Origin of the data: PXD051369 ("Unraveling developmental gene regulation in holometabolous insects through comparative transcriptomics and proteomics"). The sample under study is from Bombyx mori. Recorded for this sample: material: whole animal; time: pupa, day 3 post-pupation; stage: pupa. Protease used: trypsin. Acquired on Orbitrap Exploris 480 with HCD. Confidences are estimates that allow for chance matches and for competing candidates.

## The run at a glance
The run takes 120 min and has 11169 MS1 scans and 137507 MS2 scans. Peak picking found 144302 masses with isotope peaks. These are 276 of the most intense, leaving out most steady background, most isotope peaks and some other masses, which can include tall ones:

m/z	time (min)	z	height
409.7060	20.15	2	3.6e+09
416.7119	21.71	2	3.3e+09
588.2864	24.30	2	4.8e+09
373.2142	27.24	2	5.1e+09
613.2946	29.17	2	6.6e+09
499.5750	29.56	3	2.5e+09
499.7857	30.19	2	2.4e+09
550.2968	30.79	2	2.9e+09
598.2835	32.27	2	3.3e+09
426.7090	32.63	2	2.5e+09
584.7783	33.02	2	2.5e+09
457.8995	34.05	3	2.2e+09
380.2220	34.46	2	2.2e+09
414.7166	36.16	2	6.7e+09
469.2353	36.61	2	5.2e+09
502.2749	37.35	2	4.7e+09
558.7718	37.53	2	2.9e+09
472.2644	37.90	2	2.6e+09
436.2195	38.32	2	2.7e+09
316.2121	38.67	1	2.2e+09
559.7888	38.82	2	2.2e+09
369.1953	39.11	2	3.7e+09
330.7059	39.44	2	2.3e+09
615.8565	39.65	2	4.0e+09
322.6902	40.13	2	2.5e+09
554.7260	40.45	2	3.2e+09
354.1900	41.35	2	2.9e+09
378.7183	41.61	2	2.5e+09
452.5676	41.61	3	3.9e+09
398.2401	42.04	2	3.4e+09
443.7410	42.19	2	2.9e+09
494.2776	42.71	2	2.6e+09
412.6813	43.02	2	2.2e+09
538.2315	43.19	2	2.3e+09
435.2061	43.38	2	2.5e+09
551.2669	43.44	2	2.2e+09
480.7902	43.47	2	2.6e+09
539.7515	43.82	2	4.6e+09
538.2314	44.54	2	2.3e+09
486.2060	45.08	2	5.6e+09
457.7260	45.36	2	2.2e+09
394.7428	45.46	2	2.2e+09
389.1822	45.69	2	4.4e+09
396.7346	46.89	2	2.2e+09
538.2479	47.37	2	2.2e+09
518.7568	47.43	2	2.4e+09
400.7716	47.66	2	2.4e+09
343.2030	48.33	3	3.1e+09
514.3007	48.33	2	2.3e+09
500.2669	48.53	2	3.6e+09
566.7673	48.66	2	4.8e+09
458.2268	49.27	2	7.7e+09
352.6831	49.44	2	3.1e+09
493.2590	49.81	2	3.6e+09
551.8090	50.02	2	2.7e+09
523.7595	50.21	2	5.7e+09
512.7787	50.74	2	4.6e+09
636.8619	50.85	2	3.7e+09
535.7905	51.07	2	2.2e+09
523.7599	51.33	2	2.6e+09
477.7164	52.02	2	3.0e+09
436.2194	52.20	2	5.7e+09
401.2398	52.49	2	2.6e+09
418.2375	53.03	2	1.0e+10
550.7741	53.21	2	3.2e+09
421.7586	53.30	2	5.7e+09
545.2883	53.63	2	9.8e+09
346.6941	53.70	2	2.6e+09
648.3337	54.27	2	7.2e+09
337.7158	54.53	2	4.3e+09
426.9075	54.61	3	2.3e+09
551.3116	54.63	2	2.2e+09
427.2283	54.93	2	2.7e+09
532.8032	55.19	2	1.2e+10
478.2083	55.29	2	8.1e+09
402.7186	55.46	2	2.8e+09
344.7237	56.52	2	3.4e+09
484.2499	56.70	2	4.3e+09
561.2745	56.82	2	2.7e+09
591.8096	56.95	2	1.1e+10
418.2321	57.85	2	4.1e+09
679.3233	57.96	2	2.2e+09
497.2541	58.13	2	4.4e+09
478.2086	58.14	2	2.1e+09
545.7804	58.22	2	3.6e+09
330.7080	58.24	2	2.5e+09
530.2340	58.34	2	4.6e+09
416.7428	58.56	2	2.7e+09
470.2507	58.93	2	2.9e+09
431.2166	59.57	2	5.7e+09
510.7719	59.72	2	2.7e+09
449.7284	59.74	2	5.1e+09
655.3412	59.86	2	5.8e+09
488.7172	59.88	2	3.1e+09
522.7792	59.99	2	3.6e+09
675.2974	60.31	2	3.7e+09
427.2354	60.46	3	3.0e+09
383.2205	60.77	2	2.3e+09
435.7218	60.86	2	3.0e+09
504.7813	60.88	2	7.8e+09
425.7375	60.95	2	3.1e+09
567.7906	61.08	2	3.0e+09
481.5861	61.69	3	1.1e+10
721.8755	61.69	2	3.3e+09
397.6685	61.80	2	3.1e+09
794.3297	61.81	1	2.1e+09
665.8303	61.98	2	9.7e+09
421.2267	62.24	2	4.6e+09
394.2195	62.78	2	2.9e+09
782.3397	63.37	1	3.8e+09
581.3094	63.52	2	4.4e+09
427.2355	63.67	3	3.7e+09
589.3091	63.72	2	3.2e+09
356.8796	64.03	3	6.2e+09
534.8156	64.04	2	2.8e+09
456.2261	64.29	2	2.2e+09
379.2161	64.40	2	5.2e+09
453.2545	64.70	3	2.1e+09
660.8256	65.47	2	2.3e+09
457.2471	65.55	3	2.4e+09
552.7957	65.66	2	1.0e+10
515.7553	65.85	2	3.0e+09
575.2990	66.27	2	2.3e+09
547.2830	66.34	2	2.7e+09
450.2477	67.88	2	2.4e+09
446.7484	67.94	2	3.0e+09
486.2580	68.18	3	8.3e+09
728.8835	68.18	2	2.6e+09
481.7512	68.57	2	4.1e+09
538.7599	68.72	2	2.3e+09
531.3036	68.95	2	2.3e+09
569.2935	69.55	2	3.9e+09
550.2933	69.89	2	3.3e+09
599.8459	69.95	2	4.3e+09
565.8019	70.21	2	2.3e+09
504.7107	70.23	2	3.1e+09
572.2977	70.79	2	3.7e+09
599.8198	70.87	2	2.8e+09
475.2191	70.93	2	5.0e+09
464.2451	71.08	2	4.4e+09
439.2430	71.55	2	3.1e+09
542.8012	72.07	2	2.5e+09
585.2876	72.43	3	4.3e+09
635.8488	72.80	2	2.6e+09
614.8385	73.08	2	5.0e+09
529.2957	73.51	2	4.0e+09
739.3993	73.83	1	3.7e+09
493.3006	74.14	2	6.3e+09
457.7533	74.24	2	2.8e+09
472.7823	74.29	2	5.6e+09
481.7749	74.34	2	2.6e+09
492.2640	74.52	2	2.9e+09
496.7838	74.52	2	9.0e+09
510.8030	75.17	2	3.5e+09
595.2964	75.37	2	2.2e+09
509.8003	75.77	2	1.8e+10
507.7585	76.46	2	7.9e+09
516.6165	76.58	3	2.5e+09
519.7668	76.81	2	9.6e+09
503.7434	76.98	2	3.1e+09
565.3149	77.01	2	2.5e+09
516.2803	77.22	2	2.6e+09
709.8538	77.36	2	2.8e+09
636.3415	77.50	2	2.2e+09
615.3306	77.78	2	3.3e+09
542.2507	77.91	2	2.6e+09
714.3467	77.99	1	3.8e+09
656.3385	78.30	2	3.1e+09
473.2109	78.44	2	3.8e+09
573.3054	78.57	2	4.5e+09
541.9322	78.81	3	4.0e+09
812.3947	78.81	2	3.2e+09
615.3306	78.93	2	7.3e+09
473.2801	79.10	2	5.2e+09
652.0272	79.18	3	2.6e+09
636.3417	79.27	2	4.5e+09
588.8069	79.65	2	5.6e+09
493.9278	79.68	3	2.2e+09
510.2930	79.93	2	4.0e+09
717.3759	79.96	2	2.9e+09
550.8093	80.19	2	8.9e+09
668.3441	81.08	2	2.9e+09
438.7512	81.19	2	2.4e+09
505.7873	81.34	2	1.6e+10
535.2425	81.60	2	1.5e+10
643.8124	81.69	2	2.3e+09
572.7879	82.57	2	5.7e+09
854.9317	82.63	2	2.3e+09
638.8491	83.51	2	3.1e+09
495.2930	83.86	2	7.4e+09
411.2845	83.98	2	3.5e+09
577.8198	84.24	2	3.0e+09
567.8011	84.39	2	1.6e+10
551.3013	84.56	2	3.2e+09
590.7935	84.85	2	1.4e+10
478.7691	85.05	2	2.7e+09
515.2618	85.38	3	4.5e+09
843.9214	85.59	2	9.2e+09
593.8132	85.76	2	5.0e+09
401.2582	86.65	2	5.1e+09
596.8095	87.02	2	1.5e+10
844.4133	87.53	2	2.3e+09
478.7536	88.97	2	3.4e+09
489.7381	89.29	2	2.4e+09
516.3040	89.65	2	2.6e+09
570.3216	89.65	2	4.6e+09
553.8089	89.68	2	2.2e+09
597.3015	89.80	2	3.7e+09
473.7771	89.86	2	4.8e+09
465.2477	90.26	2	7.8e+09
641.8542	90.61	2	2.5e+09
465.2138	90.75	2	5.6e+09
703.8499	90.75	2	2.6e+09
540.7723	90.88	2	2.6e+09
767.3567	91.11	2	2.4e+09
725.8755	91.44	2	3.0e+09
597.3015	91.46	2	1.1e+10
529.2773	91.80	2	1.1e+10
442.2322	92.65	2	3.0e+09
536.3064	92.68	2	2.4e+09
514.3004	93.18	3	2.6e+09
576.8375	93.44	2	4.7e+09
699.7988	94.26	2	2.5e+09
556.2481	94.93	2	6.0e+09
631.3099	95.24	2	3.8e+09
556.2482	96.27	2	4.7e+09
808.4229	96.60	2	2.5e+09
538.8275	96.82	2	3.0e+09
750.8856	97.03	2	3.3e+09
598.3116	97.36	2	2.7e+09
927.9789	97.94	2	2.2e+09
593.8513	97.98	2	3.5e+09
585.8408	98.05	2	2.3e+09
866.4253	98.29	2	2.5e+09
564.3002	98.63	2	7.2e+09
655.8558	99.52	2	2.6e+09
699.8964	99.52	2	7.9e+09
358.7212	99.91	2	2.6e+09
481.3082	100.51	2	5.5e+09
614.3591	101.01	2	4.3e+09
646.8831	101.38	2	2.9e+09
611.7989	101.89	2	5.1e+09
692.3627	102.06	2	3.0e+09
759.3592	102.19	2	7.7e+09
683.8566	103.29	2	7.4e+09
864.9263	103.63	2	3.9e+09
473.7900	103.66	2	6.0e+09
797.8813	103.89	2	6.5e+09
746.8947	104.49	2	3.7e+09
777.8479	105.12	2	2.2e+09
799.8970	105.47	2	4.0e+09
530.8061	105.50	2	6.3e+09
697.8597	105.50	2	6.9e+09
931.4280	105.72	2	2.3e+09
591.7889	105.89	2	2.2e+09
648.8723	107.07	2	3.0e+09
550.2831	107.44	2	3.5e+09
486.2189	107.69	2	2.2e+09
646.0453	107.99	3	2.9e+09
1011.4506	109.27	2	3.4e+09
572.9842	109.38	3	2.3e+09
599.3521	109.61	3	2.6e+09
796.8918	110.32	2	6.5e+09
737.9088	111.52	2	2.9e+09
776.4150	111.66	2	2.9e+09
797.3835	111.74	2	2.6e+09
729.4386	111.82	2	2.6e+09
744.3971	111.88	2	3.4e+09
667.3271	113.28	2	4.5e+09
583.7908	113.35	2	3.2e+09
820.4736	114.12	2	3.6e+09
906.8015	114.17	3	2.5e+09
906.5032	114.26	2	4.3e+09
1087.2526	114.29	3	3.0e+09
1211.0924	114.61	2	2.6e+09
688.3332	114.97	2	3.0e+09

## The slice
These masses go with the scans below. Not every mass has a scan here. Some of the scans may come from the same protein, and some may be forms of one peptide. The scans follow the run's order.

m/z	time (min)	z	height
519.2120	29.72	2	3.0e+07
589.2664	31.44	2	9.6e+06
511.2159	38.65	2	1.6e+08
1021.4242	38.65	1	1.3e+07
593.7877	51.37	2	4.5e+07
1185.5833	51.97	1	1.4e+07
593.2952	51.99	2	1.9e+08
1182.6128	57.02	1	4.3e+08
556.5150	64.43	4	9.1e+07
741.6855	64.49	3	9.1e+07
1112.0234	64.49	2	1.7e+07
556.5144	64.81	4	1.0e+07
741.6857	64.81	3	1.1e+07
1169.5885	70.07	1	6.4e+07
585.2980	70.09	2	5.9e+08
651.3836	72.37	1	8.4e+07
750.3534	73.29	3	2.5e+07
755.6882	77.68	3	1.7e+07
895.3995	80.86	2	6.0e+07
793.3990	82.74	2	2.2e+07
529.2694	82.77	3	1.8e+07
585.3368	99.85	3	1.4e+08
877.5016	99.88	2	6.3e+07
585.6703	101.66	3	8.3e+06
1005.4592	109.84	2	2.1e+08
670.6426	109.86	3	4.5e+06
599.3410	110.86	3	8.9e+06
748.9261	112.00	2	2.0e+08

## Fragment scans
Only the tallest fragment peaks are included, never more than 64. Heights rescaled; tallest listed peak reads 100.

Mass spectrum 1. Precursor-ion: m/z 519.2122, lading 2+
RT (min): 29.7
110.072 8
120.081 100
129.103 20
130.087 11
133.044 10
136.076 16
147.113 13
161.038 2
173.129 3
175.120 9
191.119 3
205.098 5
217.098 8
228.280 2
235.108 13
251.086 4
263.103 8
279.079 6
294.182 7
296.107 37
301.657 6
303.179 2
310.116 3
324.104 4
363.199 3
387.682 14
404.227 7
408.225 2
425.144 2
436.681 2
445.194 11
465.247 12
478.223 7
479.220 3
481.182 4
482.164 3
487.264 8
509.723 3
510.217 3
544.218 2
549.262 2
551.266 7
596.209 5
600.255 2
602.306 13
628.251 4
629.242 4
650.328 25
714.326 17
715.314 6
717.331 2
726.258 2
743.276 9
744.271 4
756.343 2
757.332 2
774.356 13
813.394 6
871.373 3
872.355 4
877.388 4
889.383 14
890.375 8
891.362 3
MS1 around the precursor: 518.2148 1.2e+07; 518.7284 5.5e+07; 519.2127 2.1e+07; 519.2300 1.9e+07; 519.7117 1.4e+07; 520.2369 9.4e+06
Fragment annotation: 175.120: y1, 303.179: y2, 404.227: y3, 551.266: y4, 714.326: y5, 877.388: y6, 324.104: b2, 487.264: y4-CH4SO, 650.328: y5-CH4SO, 813.394: y6-CH4SO, 133.044: a1, 296.107: a2, 136.076: Imm-Y
ID: C[Carbamidomethyl]YYM[Oxidation]TQR
Probability: 99%
From: Beta-ureidopropionase (100329149, D2Y5R5)
Probable second peptide in the scan: FDGDHGNFK (2+, m/z 518.73): 147.113: y1, 263.103: b2, 294.182: y2, 408.225: y3, 465.247: y4, 602.306: y5, 717.331: y6, 743.276: b7, 774.356: y7, 889.383: y8

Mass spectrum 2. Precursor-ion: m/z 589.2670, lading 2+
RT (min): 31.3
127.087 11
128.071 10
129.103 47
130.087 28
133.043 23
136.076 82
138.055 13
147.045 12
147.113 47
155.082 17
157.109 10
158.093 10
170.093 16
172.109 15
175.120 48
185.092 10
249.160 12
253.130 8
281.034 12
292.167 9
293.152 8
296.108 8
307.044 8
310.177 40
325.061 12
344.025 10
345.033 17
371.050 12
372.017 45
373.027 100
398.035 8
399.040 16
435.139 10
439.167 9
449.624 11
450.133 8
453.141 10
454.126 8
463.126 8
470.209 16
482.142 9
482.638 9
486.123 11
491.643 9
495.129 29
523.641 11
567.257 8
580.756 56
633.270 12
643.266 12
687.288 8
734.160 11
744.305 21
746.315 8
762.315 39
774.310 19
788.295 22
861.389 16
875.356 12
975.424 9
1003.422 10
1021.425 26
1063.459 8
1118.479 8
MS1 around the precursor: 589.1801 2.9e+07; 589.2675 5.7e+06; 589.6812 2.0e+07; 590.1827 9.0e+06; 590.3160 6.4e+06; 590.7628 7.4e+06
Fragment annotation: 175.120: y1, 861.389: y6, 1021.425: y7, 643.266: b4, 774.310: b5, 875.356: b6, 1003.422: b7, 157.109: y1-H2O, 158.093: y1-NH3, 746.315: a5, 975.424: a7, 580.756: prec-NH3++, 133.043: Imm-C(cam), 136.076: Imm-Y
ID: RC[Carbamidomethyl]YYMTQR
Probability: 99%
From: Beta-ureidopropionase (100329149, D2Y5R5)

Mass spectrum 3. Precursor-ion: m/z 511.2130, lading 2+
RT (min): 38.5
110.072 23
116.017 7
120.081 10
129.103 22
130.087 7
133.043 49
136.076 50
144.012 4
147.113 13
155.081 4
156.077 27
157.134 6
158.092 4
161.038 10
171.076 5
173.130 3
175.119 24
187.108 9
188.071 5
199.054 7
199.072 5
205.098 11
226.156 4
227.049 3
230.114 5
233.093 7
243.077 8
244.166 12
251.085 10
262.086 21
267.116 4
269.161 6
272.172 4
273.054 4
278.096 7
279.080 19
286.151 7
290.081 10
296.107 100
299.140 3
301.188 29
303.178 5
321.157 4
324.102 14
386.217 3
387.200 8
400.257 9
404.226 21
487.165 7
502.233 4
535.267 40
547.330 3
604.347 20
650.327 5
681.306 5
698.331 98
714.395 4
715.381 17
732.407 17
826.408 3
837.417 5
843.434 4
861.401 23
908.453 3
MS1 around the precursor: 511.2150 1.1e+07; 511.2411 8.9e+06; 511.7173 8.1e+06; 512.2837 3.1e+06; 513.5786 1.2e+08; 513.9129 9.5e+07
Compared with scan 1, the neutral mass is about 16.00 Da lighter. Recurring here: scan 1's b2, y1, y2 and y3. Shifted by that mass: scan 1's y4 to 535.267, y5 to 698.331, y6 to 861.401.
Fragment annotation: 175.119: y1, 303.178: y2, 404.226: y3, 535.267: y4, 698.331: y5, 861.401: y6, 324.102: b2, 487.165: b3, 158.092: y1-NH3, 286.151: y2-NH3, 386.217: y3-H2O, 387.200: y3-NH3, 681.306: y5-NH3, 133.043: a1, 296.107: a2, 230.114: int TQ, 136.076: Imm-Y
ID: C[Carbamidomethyl]YYMTQR
Probability: 90%
From: Beta-ureidopropionase (100329149, D2Y5R5)

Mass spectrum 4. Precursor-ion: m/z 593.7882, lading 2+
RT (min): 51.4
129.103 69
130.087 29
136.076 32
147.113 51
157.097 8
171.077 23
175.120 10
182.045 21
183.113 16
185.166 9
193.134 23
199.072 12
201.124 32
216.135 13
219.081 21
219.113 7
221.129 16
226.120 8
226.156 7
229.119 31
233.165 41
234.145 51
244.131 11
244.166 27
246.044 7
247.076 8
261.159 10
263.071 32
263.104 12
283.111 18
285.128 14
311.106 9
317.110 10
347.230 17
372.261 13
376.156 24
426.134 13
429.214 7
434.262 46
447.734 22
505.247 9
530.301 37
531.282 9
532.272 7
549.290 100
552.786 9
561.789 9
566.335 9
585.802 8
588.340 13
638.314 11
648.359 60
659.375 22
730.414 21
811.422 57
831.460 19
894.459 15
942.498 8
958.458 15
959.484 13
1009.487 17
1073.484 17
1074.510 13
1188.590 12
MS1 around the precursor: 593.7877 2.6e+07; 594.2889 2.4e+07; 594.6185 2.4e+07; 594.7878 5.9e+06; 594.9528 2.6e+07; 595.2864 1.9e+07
Fragment annotation: 147.113: y1, 234.145: y2, 347.230: y3, 434.262: y4, 549.290: y5, 648.359: y6, 811.422: y7, 958.458: y8, 1073.484: y9, 229.119: b2, 376.156: b3, 129.103: y1-H2O, 130.087: y1-NH3, 216.135: y2-H2O, 531.282: y5-H2O, 894.459: y8-CH4SO, 1009.487: y9-CH4SO, 201.124: a2, 561.789: prec-CH4SO++, 263.071: int DM[Oxidation], 283.111: int M[Oxidation]Y-CO, 311.106: int M[Oxidation]Y, 426.134: int DM[Oxidation]Y, 136.076: Imm-Y
ID: LDM[Oxidation]YVN[Deamidated]SLSK
Probability: 99%
From: Beta-ureidopropionase (100329149, D2Y5R5)

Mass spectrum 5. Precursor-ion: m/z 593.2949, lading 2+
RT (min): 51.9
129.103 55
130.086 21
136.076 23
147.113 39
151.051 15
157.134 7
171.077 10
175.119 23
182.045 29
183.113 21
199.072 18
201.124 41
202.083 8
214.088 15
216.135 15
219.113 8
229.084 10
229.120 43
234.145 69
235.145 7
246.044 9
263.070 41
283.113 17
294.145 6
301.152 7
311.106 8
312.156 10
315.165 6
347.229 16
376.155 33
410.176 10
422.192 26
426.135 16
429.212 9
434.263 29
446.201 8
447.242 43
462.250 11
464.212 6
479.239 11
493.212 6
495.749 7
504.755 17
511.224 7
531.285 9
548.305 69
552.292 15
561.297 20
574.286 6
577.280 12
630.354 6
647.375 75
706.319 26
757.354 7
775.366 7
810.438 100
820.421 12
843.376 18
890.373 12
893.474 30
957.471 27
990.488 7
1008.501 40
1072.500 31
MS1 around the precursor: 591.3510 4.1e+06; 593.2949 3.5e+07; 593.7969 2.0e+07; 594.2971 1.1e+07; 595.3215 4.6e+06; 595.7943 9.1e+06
Compared with scan 4, the neutral mass is about 0.99 Da lighter. Shared peaks include that scan's b2, b3, y1, y2, y3 and y4. Shifted by that mass: that scan's y5 to 548.305, y6 to 647.375, y7 to 810.438, y8 to 957.471, y9 to 1072.500.
Fragment annotation: 147.113: y1, 234.145: y2, 347.229: y3, 434.263: y4, 548.305: y5, 647.375: y6, 810.438: y7, 957.471: y8, 479.239: y8++, 1072.500: y9, 229.120: b2, 376.155: b3, 129.103: y1-H2O, 130.086: y1-NH3, 216.135: y2-H2O, 630.354: y6-NH3, 893.474: y8-CH4SO, 447.242: y8-CH4SO++, 1008.501: y9-CH4SO, 312.156: b3-CH4SO, 574.286: b5-CH4SO, 775.366: b7-CH4SO, 201.124: a2, 561.297: prec-CH4SO++, 202.083: int NS, 263.070: int DM[Oxidation], 283.113: int M[Oxidation]Y-CO, 301.152: int VNS, 311.106: int M[Oxidation]Y, 315.165: int NSL, 410.176: int M[Oxidation]YV, 426.135: int DM[Oxidation]Y, 464.212: int YVNS, 136.076: Imm-Y
ID: LDM[Oxidation]YVNSLSK
Probability: 99%
From: Beta-ureidopropionase (100329149, D2Y5R5)

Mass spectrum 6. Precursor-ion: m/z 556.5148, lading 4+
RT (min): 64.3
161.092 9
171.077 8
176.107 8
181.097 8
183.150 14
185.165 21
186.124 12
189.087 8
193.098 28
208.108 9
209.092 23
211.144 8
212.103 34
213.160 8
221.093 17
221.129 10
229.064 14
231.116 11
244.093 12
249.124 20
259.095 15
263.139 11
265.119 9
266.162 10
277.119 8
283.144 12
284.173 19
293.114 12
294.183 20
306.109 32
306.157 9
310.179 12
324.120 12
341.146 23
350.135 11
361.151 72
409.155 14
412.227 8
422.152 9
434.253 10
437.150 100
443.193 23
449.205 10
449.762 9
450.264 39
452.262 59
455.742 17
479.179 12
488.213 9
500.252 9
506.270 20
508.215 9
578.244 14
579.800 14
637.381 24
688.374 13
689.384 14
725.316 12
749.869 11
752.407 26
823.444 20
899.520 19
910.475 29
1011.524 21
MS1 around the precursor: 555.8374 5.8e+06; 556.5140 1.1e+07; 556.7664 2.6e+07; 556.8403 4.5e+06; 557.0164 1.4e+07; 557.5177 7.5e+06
Fragment annotation: 284.173: y2, 452.262: y4, 637.381: y6, 752.407: y7, 823.444: y8, 412.227: y8++, 910.475: y9, 455.742: y9++, 1011.524: y10, 506.270: y10++, 579.800: y11++, 749.869: y14++, 500.252: y14+++, 449.205: b4, 578.244: b5, 725.316: b6, 266.162: y2-H2O, 434.253: y4-H2O, 244.093: int ADG, 306.157: int PAH, 341.146: int PNE, 350.135: int GYE, 479.179: int GYEE, 488.213: int EFPN
ID: VGYEEFPNEFTSADGKPAHK
Probability: 99%
From: Beta-ureidopropionase (100329149, D2Y5R5)

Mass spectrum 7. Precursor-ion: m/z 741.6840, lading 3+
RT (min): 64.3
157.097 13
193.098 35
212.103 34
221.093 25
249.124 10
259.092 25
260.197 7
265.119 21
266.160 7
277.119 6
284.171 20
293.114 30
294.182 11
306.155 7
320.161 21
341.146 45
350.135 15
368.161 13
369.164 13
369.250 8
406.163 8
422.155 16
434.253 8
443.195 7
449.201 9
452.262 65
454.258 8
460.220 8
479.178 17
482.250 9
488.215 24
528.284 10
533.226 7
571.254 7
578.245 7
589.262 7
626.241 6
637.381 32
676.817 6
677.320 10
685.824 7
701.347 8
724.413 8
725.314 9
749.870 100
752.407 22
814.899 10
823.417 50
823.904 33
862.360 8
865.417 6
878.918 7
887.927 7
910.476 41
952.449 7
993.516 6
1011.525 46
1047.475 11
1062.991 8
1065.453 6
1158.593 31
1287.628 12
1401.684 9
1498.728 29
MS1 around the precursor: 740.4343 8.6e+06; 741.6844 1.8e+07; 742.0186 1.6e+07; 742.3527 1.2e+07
The same neutral mass as scan 6, in a different charge state and at about the same time. Shared peaks include scan 6's b6, y2, y4, y6, y7, y9, y10 and y14++.
Fragment annotation: 284.171: y2, 452.262: y4, 637.381: y6, 752.407: y7, 910.476: y9, 1011.525: y10, 1158.593: y11, 1287.628: y12, 1401.684: y13, 701.347: y13++, 1498.728: y14, 749.870: y14++, 887.927: y16++, 952.449: y17++, 157.097: b2, 320.161: b3, 449.201: b4, 578.245: b5, 725.314: b6, 1065.453: b9, 266.160: y2-H2O, 434.253: y4-H2O, 993.516: y10-H2O, 814.899: y15-NH3++, 878.918: y16-H2O++, 193.098: int GY-CO, 212.103: int PN, 221.093: int GY, 249.124: int FT, 259.092: int EE, 265.119: int YE-CO, 277.119: int EF, 293.114: int YE, 306.155: int PAH, 341.146: int PNE, 350.135: int GYE, 406.163: int EEF, 422.155: int YEE, 479.178: int GYEE, 488.215: int EFPN, 589.262: int PNEFT
ID: VGYEEFPNEFTSADGKPAHK
Probability: 99%
From: Beta-ureidopropionase (100329149, D2Y5R5)

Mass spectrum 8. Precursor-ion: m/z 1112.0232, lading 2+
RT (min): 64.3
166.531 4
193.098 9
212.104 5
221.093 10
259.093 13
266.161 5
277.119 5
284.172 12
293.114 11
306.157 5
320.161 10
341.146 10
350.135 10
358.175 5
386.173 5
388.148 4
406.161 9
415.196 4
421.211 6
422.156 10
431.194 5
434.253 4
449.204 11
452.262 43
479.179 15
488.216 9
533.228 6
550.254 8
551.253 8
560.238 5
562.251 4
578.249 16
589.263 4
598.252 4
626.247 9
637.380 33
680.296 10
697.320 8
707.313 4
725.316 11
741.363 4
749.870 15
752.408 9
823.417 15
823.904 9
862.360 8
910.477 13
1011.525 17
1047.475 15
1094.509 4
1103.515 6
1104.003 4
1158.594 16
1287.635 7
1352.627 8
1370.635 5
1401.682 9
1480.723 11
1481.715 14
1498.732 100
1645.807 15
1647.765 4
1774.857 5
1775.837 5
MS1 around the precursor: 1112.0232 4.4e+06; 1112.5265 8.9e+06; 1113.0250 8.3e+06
Same neutral mass as scan 7, in a different charge state and at about the same time. Shared peaks include scan 7's y7, y9, y10, y11, y12, y13, y14 and y14++.
Fragment annotation: 284.172: y2, 452.262: y4, 637.380: y6, 752.408: y7, 910.477: y9, 1011.525: y10, 1158.594: y11, 1287.635: y12, 1401.682: y13, 1498.732: y14, 749.870: y14++, 1645.807: y15, 1774.857: y16, 320.161: b3, 449.204: b4, 578.249: b5, 725.316: b6, 266.161: y2-H2O, 434.253: y4-H2O, 1480.723: y14-H2O, 1481.715: y14-NH3, 741.363: y14-NH3++, 431.194: b4-H2O, 560.238: b5-H2O, 421.211: a4, 550.254: a5, 697.320: a6, 1103.515: prec-NH3++, 193.098: int GY-CO, 212.104: int PN, 221.093: int GY, 259.093: int EE, 277.119: int EF, 293.114: int YE, 306.157: int PAH, 341.146: int PNE, 350.135: int GYE, 388.148: int EEF-H2O, 406.161: int EEF, 422.156: int YEE, 479.179: int GYEE, 488.216: int EFPN, 589.263: int PNEFT
ID: VGYEEFPNEFTSADGKPAHK
Probability: 99%
From: Beta-ureidopropionase (100329149, D2Y5R5)

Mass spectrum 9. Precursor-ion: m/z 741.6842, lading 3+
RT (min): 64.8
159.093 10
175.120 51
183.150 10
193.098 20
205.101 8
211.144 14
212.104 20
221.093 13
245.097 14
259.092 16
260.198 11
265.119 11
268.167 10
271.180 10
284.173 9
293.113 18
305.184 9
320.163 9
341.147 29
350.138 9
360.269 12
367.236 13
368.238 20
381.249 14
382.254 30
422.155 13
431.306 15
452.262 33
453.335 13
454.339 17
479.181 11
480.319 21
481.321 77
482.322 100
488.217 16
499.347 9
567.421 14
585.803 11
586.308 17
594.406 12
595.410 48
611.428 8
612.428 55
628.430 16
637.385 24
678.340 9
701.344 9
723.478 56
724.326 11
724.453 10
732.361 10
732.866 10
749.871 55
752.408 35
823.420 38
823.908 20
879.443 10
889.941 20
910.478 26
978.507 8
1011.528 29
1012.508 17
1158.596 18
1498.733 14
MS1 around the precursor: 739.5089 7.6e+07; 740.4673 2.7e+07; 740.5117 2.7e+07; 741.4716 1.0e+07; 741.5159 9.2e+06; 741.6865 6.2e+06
The same precursor as scan 7. The peaks in common include scan 7's y6, y7, y9, y10, y11, y13++, y14 and y14++.
Fragment annotation: 284.173: y2, 452.262: y4, 637.385: y6, 752.408: y7, 910.478: y9, 1011.528: y10, 1158.596: y11, 701.344: y13++, 1498.733: y14, 749.871: y14++, 320.163: b3
ID: VGYEEFPNEFTSADGKPAHK
Probability: 99%
From: Beta-ureidopropionase (100329149, D2Y5R5)

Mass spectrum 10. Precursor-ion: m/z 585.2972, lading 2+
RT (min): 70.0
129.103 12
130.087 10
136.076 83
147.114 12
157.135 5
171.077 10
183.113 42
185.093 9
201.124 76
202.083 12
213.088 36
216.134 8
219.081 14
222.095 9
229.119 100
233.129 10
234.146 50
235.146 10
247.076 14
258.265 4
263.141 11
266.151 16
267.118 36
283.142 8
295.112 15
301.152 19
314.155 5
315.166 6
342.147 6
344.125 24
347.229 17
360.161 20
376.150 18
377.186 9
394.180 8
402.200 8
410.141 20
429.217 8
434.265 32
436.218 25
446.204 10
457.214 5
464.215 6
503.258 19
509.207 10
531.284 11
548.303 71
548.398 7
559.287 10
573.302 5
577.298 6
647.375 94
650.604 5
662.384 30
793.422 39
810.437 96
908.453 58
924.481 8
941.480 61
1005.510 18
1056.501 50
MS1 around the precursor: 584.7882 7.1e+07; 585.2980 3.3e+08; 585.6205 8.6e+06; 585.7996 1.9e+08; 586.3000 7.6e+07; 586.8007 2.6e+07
Relative to scan 5, this peptide measures about 16.00 Da lighter. Shared peaks include scan 5's b2, y1, y2, y3, y4, y5, y6 and y7. Moved by the same mass: scan 5's b3 to 360.161, y8 to 941.480, y9 to 1056.501.
Fragment annotation: 147.114: y1, 234.146: y2, 347.229: y3, 434.265: y4, 548.303: y5, 647.375: y6, 810.437: y7, 941.480: y8, 1056.501: y9, 229.119: b2, 360.161: b3, 129.103: y1-H2O, 130.087: y1-NH3, 216.134: y2-H2O, 531.284: y5-NH3, 342.147: b3-H2O, 201.124: a2, 202.083: int NS, 219.081: int DM-CO, 235.146: int YV-CO, 247.076: int DM, 263.141: int YV, 267.118: int MY-CO, 283.142: int VNS-H2O, 295.112: int MY, 301.152: int VNS, 315.166: int NSL, 377.186: int YVN, 394.180: int MYV, 402.200: int NSLS, 410.141: int DMY, 464.215: int YVNS, 509.207: int DMYV, 136.076: Imm-Y
ID: LDMYVNSLSK
Probability: 99%
From: Beta-ureidopropionase (100329149, D2Y5R5)

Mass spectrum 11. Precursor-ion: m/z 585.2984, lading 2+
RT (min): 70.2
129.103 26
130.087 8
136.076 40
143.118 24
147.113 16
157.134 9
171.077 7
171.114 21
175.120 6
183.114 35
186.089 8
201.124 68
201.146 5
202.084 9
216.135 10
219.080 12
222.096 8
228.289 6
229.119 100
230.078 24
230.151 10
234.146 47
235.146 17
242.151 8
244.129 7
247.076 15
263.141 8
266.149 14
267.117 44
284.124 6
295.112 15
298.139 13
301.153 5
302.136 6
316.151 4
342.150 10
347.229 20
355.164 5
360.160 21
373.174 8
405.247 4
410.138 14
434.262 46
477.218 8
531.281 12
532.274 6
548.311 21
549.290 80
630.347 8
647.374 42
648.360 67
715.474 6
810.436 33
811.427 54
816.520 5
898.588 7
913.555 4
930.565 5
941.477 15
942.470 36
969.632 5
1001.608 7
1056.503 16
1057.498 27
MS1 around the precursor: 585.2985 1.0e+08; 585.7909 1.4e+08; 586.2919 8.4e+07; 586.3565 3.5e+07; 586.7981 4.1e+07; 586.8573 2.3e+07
The same precursor as scan 10 and at about the same time. The peaks in common include scan 10's y2, y3, y4, y5, y6, y7, y8 and y9.
Fragment annotation: 147.113: y1, 234.146: y2, 347.229: y3, 434.262: y4, 548.311: y5, 647.374: y6, 810.436: y7, 941.477: y8, 1056.503: y9, 229.119: b2, 360.160: b3, 129.103: y1-H2O, 130.087: y1-NH3, 216.135: y2-H2O, 531.281: y5-NH3, 630.347: y6-NH3, 342.150: b3-H2O, 201.124: a2, 202.084: int NS, 219.080: int DM-CO, 235.146: int YV-CO, 247.076: int DM, 263.141: int YV, 267.117: int MY-CO, 295.112: int MY, 301.153: int VNS, 410.138: int DMY, 136.076: Imm-Y
ID: LDMYVNSLSK
Probability: 99%
From: Beta-ureidopropionase (100329149, D2Y5R5)

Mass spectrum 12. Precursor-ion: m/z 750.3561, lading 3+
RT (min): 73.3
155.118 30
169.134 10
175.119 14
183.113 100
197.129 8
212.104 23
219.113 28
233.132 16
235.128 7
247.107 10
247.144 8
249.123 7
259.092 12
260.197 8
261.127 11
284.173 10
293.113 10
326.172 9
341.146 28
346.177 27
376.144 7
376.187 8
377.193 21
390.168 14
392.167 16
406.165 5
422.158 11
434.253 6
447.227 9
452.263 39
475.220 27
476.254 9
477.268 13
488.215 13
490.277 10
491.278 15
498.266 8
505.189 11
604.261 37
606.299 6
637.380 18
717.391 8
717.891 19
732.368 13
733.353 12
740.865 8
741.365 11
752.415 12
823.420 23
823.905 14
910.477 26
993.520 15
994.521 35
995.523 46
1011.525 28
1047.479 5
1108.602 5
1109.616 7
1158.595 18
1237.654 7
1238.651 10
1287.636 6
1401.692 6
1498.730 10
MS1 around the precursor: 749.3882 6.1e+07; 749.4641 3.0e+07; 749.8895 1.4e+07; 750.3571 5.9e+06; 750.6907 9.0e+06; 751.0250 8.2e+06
Compared with scan 8, this peptide measures about 26.01 Da heavier. Shared peaks include scan 8's y4, y6, y9, y10, y11, y12, y13 and y14. Moved by the same mass: scan 8's b3 to 346.177, b4 to 475.220, b5 to 604.261.
Fragment annotation: 284.173: y2, 452.263: y4, 637.380: y6, 910.477: y9, 1011.525: y10, 1158.595: y11, 1287.636: y12, 1401.692: y13, 1498.730: y14, 183.113: b2, 346.177: b3, 475.220: b4, 604.261: b5, 434.253: y4-H2O, 447.227: y9-NH3++, 993.520: y10-H2O, 740.865: y14-H2O++, 155.118: a2, 212.104: int PN, 249.123: int FT, 259.092: int EE, 293.113: int YE, 341.146: int PNE, 406.165: int EEF, 422.158: int YEE, 488.215: int EFPN, 741.365: y14-H2O++ iso1
ID: [Delta:H(2)C(2)]-VGYEEFPNEFTSADGKPAHK
Probability: 90%
From: Beta-ureidopropionase (100329149, D2Y5R5)

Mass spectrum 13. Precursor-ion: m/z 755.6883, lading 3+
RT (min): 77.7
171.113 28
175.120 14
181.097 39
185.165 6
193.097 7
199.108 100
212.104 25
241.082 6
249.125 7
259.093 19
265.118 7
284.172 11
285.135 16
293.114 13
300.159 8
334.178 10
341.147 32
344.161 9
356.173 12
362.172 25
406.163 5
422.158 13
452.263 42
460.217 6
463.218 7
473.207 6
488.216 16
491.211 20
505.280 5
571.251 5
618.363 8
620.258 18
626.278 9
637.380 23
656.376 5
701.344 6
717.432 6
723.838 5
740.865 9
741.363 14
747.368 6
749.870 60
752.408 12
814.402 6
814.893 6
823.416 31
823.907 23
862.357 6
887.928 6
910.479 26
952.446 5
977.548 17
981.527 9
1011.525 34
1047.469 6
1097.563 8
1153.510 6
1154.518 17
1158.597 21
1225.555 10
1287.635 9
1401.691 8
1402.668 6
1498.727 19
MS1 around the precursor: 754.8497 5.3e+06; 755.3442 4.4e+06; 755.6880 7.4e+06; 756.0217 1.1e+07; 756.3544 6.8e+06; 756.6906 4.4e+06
Relative to scan 8, this peptide measures about 42.01 Da heavier. The peaks in common include that scan's y7, y9, y10, y11, y12, y13, y14 and y14++. Moved by the same mass: scan 8's b3 to 362.172, b4 to 491.211, b5 to 620.258.
Fragment annotation: 284.172: y2, 452.263: y4, 637.380: y6, 752.408: y7, 910.479: y9, 1011.525: y10, 1158.597: y11, 1287.635: y12, 1401.691: y13, 701.344: y13++, 1498.727: y14, 749.870: y14++, 887.928: y16++, 952.446: y17++, 199.108: b2, 362.172: b3, 491.211: b4, 620.258: b5, 740.865: y14-H2O++, 741.363: y14-NH3++, 814.402: y15-H2O++, 814.893: y15-NH3++, 181.097: b2-H2O, 344.161: b3-H2O, 473.207: b4-H2O, 171.113: a2, 334.178: a3, 463.218: a4, 212.104: int PN, 241.082: int EE-H2O, 249.125: int FT, 259.093: int EE, 265.118: int YE-CO, 293.114: int YE, 341.147: int PNE, 406.163: int EEF, 422.158: int YEE, 488.216: int EFPN
ID: [Acetyl]-VGYEEFPNEFTSADGKPAHK
Probability: 85%
From: Beta-ureidopropionase (100329149, D2Y5R5)

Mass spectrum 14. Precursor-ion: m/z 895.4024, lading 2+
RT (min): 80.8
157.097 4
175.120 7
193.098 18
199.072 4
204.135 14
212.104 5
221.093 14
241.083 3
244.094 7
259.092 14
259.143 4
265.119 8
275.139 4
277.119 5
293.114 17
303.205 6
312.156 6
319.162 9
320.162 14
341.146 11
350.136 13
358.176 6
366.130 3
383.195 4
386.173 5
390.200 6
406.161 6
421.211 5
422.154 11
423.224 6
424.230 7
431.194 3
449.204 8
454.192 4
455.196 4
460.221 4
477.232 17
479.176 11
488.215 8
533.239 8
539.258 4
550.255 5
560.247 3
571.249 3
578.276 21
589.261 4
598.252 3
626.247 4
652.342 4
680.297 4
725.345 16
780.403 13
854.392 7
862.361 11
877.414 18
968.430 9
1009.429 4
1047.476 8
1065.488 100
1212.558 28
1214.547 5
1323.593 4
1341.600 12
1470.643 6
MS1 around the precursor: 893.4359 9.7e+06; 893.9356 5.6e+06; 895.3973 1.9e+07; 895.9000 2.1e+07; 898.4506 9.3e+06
Compared with scan 6, the neutral mass is about 433.24 Da lighter. Shared peaks include that scan's b4. Shifted by that mass: scan 6's y6 to 204.135 (y2 here), y7 to 319.162 (y3 here), y8 to 390.200 (y4 here), y9 to 477.232 (y5 here), y10 to 578.276 (y6 here).
Fragment annotation: 204.135: y2, 319.162: y3, 390.200: y4, 477.232: y5, 578.276: y6, 725.345: y7, 854.392: y8, 968.430: y9, 1065.488: y10, 1212.558: y11, 1341.600: y12, 1470.643: y13, 157.097: b2, 320.162: b3, 449.204: b4, 1047.476: y10-H2O, 1323.593: y12-H2O, 431.194: b4-H2O, 421.211: a4, 193.098: int GY-CO, 212.104: int PN, 221.093: int GY, 241.083: int EE-H2O, 244.094: int NE, 259.092: int EE, 265.119: int YE-CO, 277.119: int EF, 293.114: int YE, 341.146: int PNE, 350.136: int GYE, 406.161: int EEF, 422.154: int YEE, 479.176: int GYEE, 488.215: int EFPN, 589.261: int PNEFT
ID: VGYEEFPNEFTSADGK
Probability: 99%
From: Beta-ureidopropionase (100329149, D2Y5R5)

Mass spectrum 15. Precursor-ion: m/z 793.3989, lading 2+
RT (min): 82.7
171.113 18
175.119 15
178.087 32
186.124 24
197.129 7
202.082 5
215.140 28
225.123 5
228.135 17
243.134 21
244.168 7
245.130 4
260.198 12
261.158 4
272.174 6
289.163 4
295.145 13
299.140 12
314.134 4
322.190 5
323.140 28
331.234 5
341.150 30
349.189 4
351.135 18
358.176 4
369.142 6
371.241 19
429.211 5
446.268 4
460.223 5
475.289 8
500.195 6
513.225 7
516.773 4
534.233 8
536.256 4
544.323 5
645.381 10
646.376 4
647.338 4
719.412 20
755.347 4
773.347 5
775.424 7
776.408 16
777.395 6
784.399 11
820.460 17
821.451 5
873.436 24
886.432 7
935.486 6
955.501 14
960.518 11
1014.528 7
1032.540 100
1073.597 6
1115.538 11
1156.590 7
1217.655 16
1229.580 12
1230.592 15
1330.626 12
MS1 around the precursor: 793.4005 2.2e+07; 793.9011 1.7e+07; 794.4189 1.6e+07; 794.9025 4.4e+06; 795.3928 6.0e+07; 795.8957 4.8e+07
Fragment annotation: 175.119: y1, 289.163: y2, 544.323: y5, 955.501: y8, 1115.538: y9, 1229.580: y10, 1330.626: y11, 784.399: prec-H2O++, 1230.592: y10 iso1
ID: AAITNC[Carbamidomethyl]YFTAAINR
Probability: 90%
From: Beta-ureidopropionase (100329149, D2Y5R5)

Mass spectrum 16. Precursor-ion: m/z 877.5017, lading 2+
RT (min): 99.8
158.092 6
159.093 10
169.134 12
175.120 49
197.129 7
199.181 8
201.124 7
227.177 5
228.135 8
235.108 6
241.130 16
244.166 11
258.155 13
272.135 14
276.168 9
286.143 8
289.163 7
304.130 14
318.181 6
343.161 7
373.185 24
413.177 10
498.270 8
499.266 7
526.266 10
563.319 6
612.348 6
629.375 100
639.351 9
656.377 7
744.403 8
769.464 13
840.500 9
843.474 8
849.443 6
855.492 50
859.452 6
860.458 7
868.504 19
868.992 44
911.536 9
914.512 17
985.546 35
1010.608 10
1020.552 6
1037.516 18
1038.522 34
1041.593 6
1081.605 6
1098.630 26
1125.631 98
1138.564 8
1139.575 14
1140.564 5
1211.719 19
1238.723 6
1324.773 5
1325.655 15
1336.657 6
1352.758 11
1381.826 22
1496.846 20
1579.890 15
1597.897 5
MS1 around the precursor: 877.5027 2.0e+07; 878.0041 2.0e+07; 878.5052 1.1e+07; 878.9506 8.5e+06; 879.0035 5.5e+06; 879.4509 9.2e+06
Fragment annotation: 175.120: y1, 289.163: y2, 629.375: y5, 744.403: y6, 843.474: y7, 914.512: y8, 985.546: y9, 1098.630: y10, 1211.719: y11, 1381.826: y13, 1496.846: y14, 258.155: b2, 373.185: b3, 656.377: b6, 769.464: b7, 840.500: b8, 911.536: b9, 1010.608: b10, 1125.631: b11, 563.319: b11++, 1238.723: b12, 1352.758: b13, 1579.890: b15, 158.092: y1-NH3, 272.135: y2-NH3, 499.266: y4-NH3, 612.348: y5-NH3, 1081.605: y10-NH3, 241.130: b2-NH3, 413.177: b4-NH3, 526.266: b5-NH3, 639.351: b6-NH3, 1324.773: a13, 868.504: prec-H2O++, 868.992: prec-NH3++, 199.181: int LL-CO, 227.177: int LL, 228.135: int LN, 286.143: int DGL, 343.161: int DLN
ID: TRDGLLIAAVDLNLNR
Probability: 99%
From: Beta-ureidopropionase (100329149, D2Y5R5)

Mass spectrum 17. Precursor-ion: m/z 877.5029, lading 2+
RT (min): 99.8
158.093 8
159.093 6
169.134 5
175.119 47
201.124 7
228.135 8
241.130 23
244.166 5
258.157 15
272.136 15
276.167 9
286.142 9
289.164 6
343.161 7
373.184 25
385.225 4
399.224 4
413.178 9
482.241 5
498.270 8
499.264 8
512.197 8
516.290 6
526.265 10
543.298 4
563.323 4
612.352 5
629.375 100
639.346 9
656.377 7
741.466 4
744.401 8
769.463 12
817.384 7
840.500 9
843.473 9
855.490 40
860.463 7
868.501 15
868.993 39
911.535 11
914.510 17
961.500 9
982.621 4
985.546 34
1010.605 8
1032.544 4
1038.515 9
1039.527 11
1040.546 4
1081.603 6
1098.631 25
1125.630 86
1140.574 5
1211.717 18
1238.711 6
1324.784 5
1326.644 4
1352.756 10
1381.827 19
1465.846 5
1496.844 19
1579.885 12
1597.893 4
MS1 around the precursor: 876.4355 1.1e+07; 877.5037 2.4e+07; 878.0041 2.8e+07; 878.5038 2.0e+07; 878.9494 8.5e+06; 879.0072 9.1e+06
Same precursor as scan 16 and at about the same time. Recurring here: that scan's y6, y7, y8, y9, y10, y11, y13 and y14.
Fragment annotation: 175.119: y1, 289.164: y2, 516.290: y4, 629.375: y5, 744.401: y6, 843.473: y7, 914.510: y8, 985.546: y9, 1098.631: y10, 1211.717: y11, 1381.827: y13, 1496.844: y14, 258.157: b2, 373.184: b3, 656.377: b6, 769.463: b7, 840.500: b8, 911.535: b9, 1010.605: b10, 1125.630: b11, 563.323: b11++, 1238.711: b12, 1352.756: b13, 1465.846: b14, 1579.885: b15, 158.093: y1-NH3, 272.136: y2-NH3, 385.225: y3-NH3, 499.264: y4-NH3, 612.352: y5-NH3, 1081.603: y10-NH3, 241.130: b2-NH3, 413.178: b4-NH3, 526.265: b5-NH3, 639.346: b6-NH3, 741.466: a7, 868.501: prec-H2O++, 868.993: prec-NH3++, 228.135: int LN, 286.142: int DGL, 343.161: int DLN, 399.224: int DGLL
ID: TRDGLLIAAVDLNLNR
Probability: 99%
From: Beta-ureidopropionase (100329149, D2Y5R5)

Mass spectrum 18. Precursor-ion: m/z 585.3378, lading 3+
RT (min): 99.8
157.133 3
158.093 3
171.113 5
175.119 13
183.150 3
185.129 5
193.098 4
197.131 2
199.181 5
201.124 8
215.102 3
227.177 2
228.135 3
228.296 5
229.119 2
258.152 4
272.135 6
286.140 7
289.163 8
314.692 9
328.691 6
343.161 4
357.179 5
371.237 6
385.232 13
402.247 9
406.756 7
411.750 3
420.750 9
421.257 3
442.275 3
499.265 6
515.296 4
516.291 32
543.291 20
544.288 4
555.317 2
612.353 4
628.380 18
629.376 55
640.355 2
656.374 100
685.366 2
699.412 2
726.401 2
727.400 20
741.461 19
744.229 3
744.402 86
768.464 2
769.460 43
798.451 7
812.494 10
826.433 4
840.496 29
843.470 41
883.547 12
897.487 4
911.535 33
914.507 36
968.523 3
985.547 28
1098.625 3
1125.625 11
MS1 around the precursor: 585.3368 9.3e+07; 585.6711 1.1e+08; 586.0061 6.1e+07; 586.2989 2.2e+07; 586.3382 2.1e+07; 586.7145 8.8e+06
Same neutral mass as scan 17, at another charge and at about the same time. Recurring here: that scan's y2, y4, y5, y6, y7, y8, y9 and y10.
Fragment annotation: 175.119: y1, 289.163: y2, 402.247: y3, 516.291: y4, 629.376: y5, 744.402: y6, 843.470: y7, 914.507: y8, 985.547: y9, 1098.625: y10, 543.291: b5, 656.374: b6, 328.691: b6++, 769.460: b7, 385.232: b7++, 840.496: b8, 420.750: b8++, 911.535: b9, 1125.625: b11, 158.093: y1-NH3, 272.135: y2-NH3, 499.265: y4-NH3, 612.353: y5-NH3, 897.487: y8-NH3, 968.523: y9-NH3, 411.750: b8-H2O++, 515.296: a5, 628.380: a6, 741.461: a7, 157.133: int IA-CO, 171.113: int GL, 185.129: int IA, 199.181: int LL-CO, 201.124: int DL-CO, 215.102: int VD, 227.177: int LL, 228.135: int LN, 229.119: int DL, 286.140: int DGL, 343.161: int DLN, 357.179: int AAVD
ID: TRDGLLIAAVDLNLNR
Probability: 99%
From: Beta-ureidopropionase (100329149, D2Y5R5)

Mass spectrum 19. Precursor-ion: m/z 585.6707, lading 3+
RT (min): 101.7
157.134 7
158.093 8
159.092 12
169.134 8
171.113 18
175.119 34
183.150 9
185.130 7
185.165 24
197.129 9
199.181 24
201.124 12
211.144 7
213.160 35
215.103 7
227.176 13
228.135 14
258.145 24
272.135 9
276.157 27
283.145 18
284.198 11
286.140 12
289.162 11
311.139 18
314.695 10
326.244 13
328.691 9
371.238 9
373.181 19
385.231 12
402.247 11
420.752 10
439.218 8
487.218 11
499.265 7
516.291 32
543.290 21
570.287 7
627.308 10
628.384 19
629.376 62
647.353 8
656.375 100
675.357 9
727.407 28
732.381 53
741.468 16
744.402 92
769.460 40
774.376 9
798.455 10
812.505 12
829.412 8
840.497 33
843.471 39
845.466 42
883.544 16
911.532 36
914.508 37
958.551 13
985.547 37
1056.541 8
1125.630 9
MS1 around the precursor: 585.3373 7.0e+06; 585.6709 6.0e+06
Fragment annotation: 175.119: y1, 289.162: y2, 402.247: y3, 516.291: y4, 629.376: y5, 744.402: y6, 843.471: y7, 914.508: y8, 985.547: y9, 373.181: b3, 543.290: b5, 656.375: b6, 328.691: b6++, 769.460: b7, 385.231: b7++, 840.497: b8, 420.752: b8++, 911.532: b9, 1125.630: b11, 158.093: y1-NH3, 272.135: y2-NH3, 499.265: y4-NH3, 628.384: a6, 741.468: a7, 812.505: a8, 883.544: a9, 157.134: int IA-CO, 171.113: int GL, 185.130: int IA, 199.181: int LL-CO, 215.103: int VD, 227.176: int LL, 228.135: int LN, 284.198: int GLL, 286.140: int DGL
ID: TRDGLLIAAVDLNLNR isolated at M+1
Probability: 99%
From: Beta-ureidopropionase (100329149, D2Y5R5)

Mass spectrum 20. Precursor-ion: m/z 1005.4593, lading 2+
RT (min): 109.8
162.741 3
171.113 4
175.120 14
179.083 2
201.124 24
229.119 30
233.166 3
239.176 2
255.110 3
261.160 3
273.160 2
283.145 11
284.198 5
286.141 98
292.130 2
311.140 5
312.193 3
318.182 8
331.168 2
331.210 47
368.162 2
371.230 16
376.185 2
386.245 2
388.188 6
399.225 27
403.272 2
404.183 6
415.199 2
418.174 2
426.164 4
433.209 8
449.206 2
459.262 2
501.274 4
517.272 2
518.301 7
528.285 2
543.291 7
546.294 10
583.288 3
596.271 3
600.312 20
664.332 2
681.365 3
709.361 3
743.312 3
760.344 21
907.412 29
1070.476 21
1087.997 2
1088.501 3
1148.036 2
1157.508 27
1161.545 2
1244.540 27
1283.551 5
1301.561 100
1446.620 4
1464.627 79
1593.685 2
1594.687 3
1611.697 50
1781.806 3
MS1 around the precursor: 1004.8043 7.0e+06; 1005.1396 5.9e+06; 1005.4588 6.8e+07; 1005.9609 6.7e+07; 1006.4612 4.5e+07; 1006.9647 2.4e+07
Fragment annotation: 175.120: y1, 331.210: y3, 543.291: y5, 600.312: y6, 760.344: y7, 907.412: y8, 1070.476: y9, 1157.508: y10, 1244.540: y11, 1301.561: y12, 1464.627: y13, 1611.697: y14, 1781.806: y16, 229.119: b2, 286.141: b3, 399.225: b4, 546.294: b5, 709.361: b6, 583.288: y6-NH3, 743.312: y7-NH3, 1283.551: y12-H2O, 1446.620: y13-H2O, 1593.685: y14-H2O, 528.285: b5-H2O, 201.124: a2, 371.230: a4, 518.301: a5, 681.365: a6, 171.113: int LG, 233.166: int LF-CO, 261.160: int LF, 283.145: int FY-CO, 284.198: int LGL, 311.140: int FY, 318.182: int GLF, 368.162: int FYG, 1594.687: y14-H2O iso1
ID: DLGLFYGSSYFC[Carbamidomethyl]GPDGVR
Probability: 99%
From: Beta-ureidopropionase (100329149, D2Y5R5)

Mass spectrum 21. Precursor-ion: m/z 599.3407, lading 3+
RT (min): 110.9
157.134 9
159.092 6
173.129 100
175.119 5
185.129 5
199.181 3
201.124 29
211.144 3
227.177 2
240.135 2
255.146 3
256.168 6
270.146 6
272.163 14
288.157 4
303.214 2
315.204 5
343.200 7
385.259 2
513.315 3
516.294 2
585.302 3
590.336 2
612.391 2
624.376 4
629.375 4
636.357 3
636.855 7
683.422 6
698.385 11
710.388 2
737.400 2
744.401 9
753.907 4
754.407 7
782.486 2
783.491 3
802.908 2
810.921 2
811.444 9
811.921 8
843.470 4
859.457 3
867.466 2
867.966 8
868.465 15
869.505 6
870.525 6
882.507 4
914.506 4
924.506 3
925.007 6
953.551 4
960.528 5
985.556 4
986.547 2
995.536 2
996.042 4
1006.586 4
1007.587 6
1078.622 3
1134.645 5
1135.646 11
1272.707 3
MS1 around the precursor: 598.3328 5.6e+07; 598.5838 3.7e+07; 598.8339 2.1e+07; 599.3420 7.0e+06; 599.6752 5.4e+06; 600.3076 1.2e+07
Fragment annotation: 175.119: y1, 516.294: y4, 629.375: y5, 744.401: y6, 843.470: y7, 914.506: y8, 985.556: y9, 585.302: b5, 698.385: b6, 882.507: b8, 953.551: b9, 811.444: b15++
ID: [Acetyl]-TRDGLLIAAVDLNLNR
Probability: 35%
From: Beta-ureidopropionase (100329149, D2Y5R5), if the peptide is right

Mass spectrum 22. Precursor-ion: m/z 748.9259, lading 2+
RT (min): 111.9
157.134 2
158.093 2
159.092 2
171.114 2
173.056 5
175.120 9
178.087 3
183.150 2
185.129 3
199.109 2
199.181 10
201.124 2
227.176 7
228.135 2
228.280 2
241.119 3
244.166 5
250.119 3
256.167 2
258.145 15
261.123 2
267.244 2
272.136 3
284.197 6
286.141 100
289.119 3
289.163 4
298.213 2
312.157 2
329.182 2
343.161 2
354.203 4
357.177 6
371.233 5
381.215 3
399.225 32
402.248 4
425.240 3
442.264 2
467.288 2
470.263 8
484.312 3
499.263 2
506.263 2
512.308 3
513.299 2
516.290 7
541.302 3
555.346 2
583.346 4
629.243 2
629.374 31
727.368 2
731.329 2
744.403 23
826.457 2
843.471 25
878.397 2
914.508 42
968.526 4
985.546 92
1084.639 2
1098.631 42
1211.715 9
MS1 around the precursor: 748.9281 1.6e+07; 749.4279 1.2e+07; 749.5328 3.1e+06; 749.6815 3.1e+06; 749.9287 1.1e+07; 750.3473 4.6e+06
Relative to scan 16, the neutral mass is about 257.15 Da lighter. The peaks in common include scan 16's y2, y5, y6, y7, y8, y9, y10 and y11. Moved by the same mass: scan 16's b6 to 399.225 (b4 here), b7 to 512.308 (b5 here), b8 to 583.346 (b6 here).
Fragment annotation: 175.120: y1, 289.163: y2, 402.248: y3, 516.290: y4, 629.374: y5, 744.403: y6, 843.471: y7, 914.508: y8, 985.546: y9, 1098.631: y10, 1211.715: y11, 173.056: b2, 286.141: b3, 399.225: b4, 512.308: b5, 583.346: b6, 158.093: y1-NH3, 272.136: y2-NH3, 499.263: y4-NH3, 968.526: y9-NH3, 541.302: y10-NH3++, 381.215: b4-H2O, 258.145: a3, 484.312: a5, 157.134: int IA-CO, 171.114: int GL, 185.129: int IA, 199.181: int LL-CO, 227.176: int LL, 228.135: int LN, 256.167: int IAA, 284.197: int GLL, 298.213: int LIA, 343.161: int DLN, 357.177: int AAVD
ID: DGLLIAAVDLNLNR
Probability: 99%
From: Beta-ureidopropionase (100329149, D2Y5R5)

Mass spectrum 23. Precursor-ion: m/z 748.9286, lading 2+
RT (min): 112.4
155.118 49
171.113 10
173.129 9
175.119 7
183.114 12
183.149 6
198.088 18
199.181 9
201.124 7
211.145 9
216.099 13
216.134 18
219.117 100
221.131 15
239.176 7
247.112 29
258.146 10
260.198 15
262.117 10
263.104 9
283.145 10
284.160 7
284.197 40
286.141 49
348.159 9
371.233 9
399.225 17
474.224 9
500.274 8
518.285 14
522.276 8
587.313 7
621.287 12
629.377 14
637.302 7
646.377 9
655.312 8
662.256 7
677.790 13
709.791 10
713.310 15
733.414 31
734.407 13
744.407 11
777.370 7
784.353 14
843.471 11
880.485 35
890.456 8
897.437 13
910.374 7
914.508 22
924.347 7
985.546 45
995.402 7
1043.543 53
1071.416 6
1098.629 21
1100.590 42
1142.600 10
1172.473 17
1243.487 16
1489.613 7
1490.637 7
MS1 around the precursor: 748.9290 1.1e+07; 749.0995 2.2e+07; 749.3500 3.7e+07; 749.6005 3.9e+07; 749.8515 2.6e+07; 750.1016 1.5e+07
The same precursor as scan 22. The peaks in common include scan 22's b4, y1, y5, y6, y7, y8, y9 and y10.
Fragment annotation: 175.119: y1, 629.377: y5, 744.407: y6, 843.471: y7, 914.508: y8, 985.546: y9, 1098.629: y10, 286.141: b3, 399.225: b4, 258.146: a3, 371.233: a4
ID: DGLLIAAVDLNLNR
Probability: 99%
From: Beta-ureidopropionase (100329149, D2Y5R5)

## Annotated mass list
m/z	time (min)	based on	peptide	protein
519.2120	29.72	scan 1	C[Carbamidomethyl]YYM[Oxidation]TQR	Beta-ureidopropionase (D2Y5R5)
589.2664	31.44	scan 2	RC[Carbamidomethyl]YYMTQR	Beta-ureidopropionase (D2Y5R5)
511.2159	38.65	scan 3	C[Carbamidomethyl]YYMTQR	Beta-ureidopropionase (D2Y5R5)
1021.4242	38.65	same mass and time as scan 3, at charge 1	C[Carbamidomethyl]YYMTQR	Beta-ureidopropionase (D2Y5R5)
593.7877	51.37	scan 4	LDM[Oxidation]YVN[Deamidated]SLSK	Beta-ureidopropionase (D2Y5R5)
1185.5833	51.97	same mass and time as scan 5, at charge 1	LDM[Oxidation]YVNSLSK	Beta-ureidopropionase (D2Y5R5)
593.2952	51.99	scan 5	LDM[Oxidation]YVNSLSK	Beta-ureidopropionase (D2Y5R5)
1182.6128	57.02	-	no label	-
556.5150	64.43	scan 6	VGYEEFPNEFTSADGKPAHK	Beta-ureidopropionase (D2Y5R5)
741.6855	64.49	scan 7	VGYEEFPNEFTSADGKPAHK	Beta-ureidopropionase (D2Y5R5)
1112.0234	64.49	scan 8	VGYEEFPNEFTSADGKPAHK	Beta-ureidopropionase (D2Y5R5)
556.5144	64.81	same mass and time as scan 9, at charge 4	VGYEEFPNEFTSADGKPAHK	Beta-ureidopropionase (D2Y5R5)
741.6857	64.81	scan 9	VGYEEFPNEFTSADGKPAHK	Beta-ureidopropionase (D2Y5R5)
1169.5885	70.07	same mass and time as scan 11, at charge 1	LDMYVNSLSK	Beta-ureidopropionase (D2Y5R5)
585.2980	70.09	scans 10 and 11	LDMYVNSLSK	Beta-ureidopropionase (D2Y5R5)
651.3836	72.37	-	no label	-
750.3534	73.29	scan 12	[Delta:H(2)C(2)]-VGYEEFPNEFTSADGKPAHK	Beta-ureidopropionase (D2Y5R5)
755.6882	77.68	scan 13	[Acetyl]-VGYEEFPNEFTSADGKPAHK	Beta-ureidopropionase (D2Y5R5)
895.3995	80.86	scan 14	VGYEEFPNEFTSADGK	Beta-ureidopropionase (D2Y5R5)
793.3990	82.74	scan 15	AAITNC[Carbamidomethyl]YFTAAINR	Beta-ureidopropionase (D2Y5R5)
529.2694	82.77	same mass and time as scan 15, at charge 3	AAITNC[Carbamidomethyl]YFTAAINR	Beta-ureidopropionase (D2Y5R5)
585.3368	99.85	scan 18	TRDGLLIAAVDLNLNR	Beta-ureidopropionase (D2Y5R5)
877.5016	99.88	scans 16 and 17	TRDGLLIAAVDLNLNR	Beta-ureidopropionase (D2Y5R5)
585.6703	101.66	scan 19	TRDGLLIAAVDLNLNR isolated at M+1	Beta-ureidopropionase (D2Y5R5)
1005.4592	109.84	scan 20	DLGLFYGSSYFC[Carbamidomethyl]GPDGVR	Beta-ureidopropionase (D2Y5R5)
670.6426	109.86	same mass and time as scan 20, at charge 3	DLGLFYGSSYFC[Carbamidomethyl]GPDGVR	Beta-ureidopropionase (D2Y5R5)
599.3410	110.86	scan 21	[Acetyl]-TRDGLLIAAVDLNLNR (only a guess)	Beta-ureidopropionase (D2Y5R5), if the peptide is right
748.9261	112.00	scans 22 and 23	DGLLIAAVDLNLNR	Beta-ureidopropionase (D2Y5R5)

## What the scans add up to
- Scans 1, 2, 3, 4, 5, 6, 7, 8, 9, 10, 11, 12, 13, 14, 15, 16, 17, 18, 19, 20, 22 and 23: 9 peptides of Beta-ureidopropionase (100329149, D2Y5R5). These scans cover residues 277-328, 335-350 and 356-373 of its 391 residues. Scan 21 may belong here too.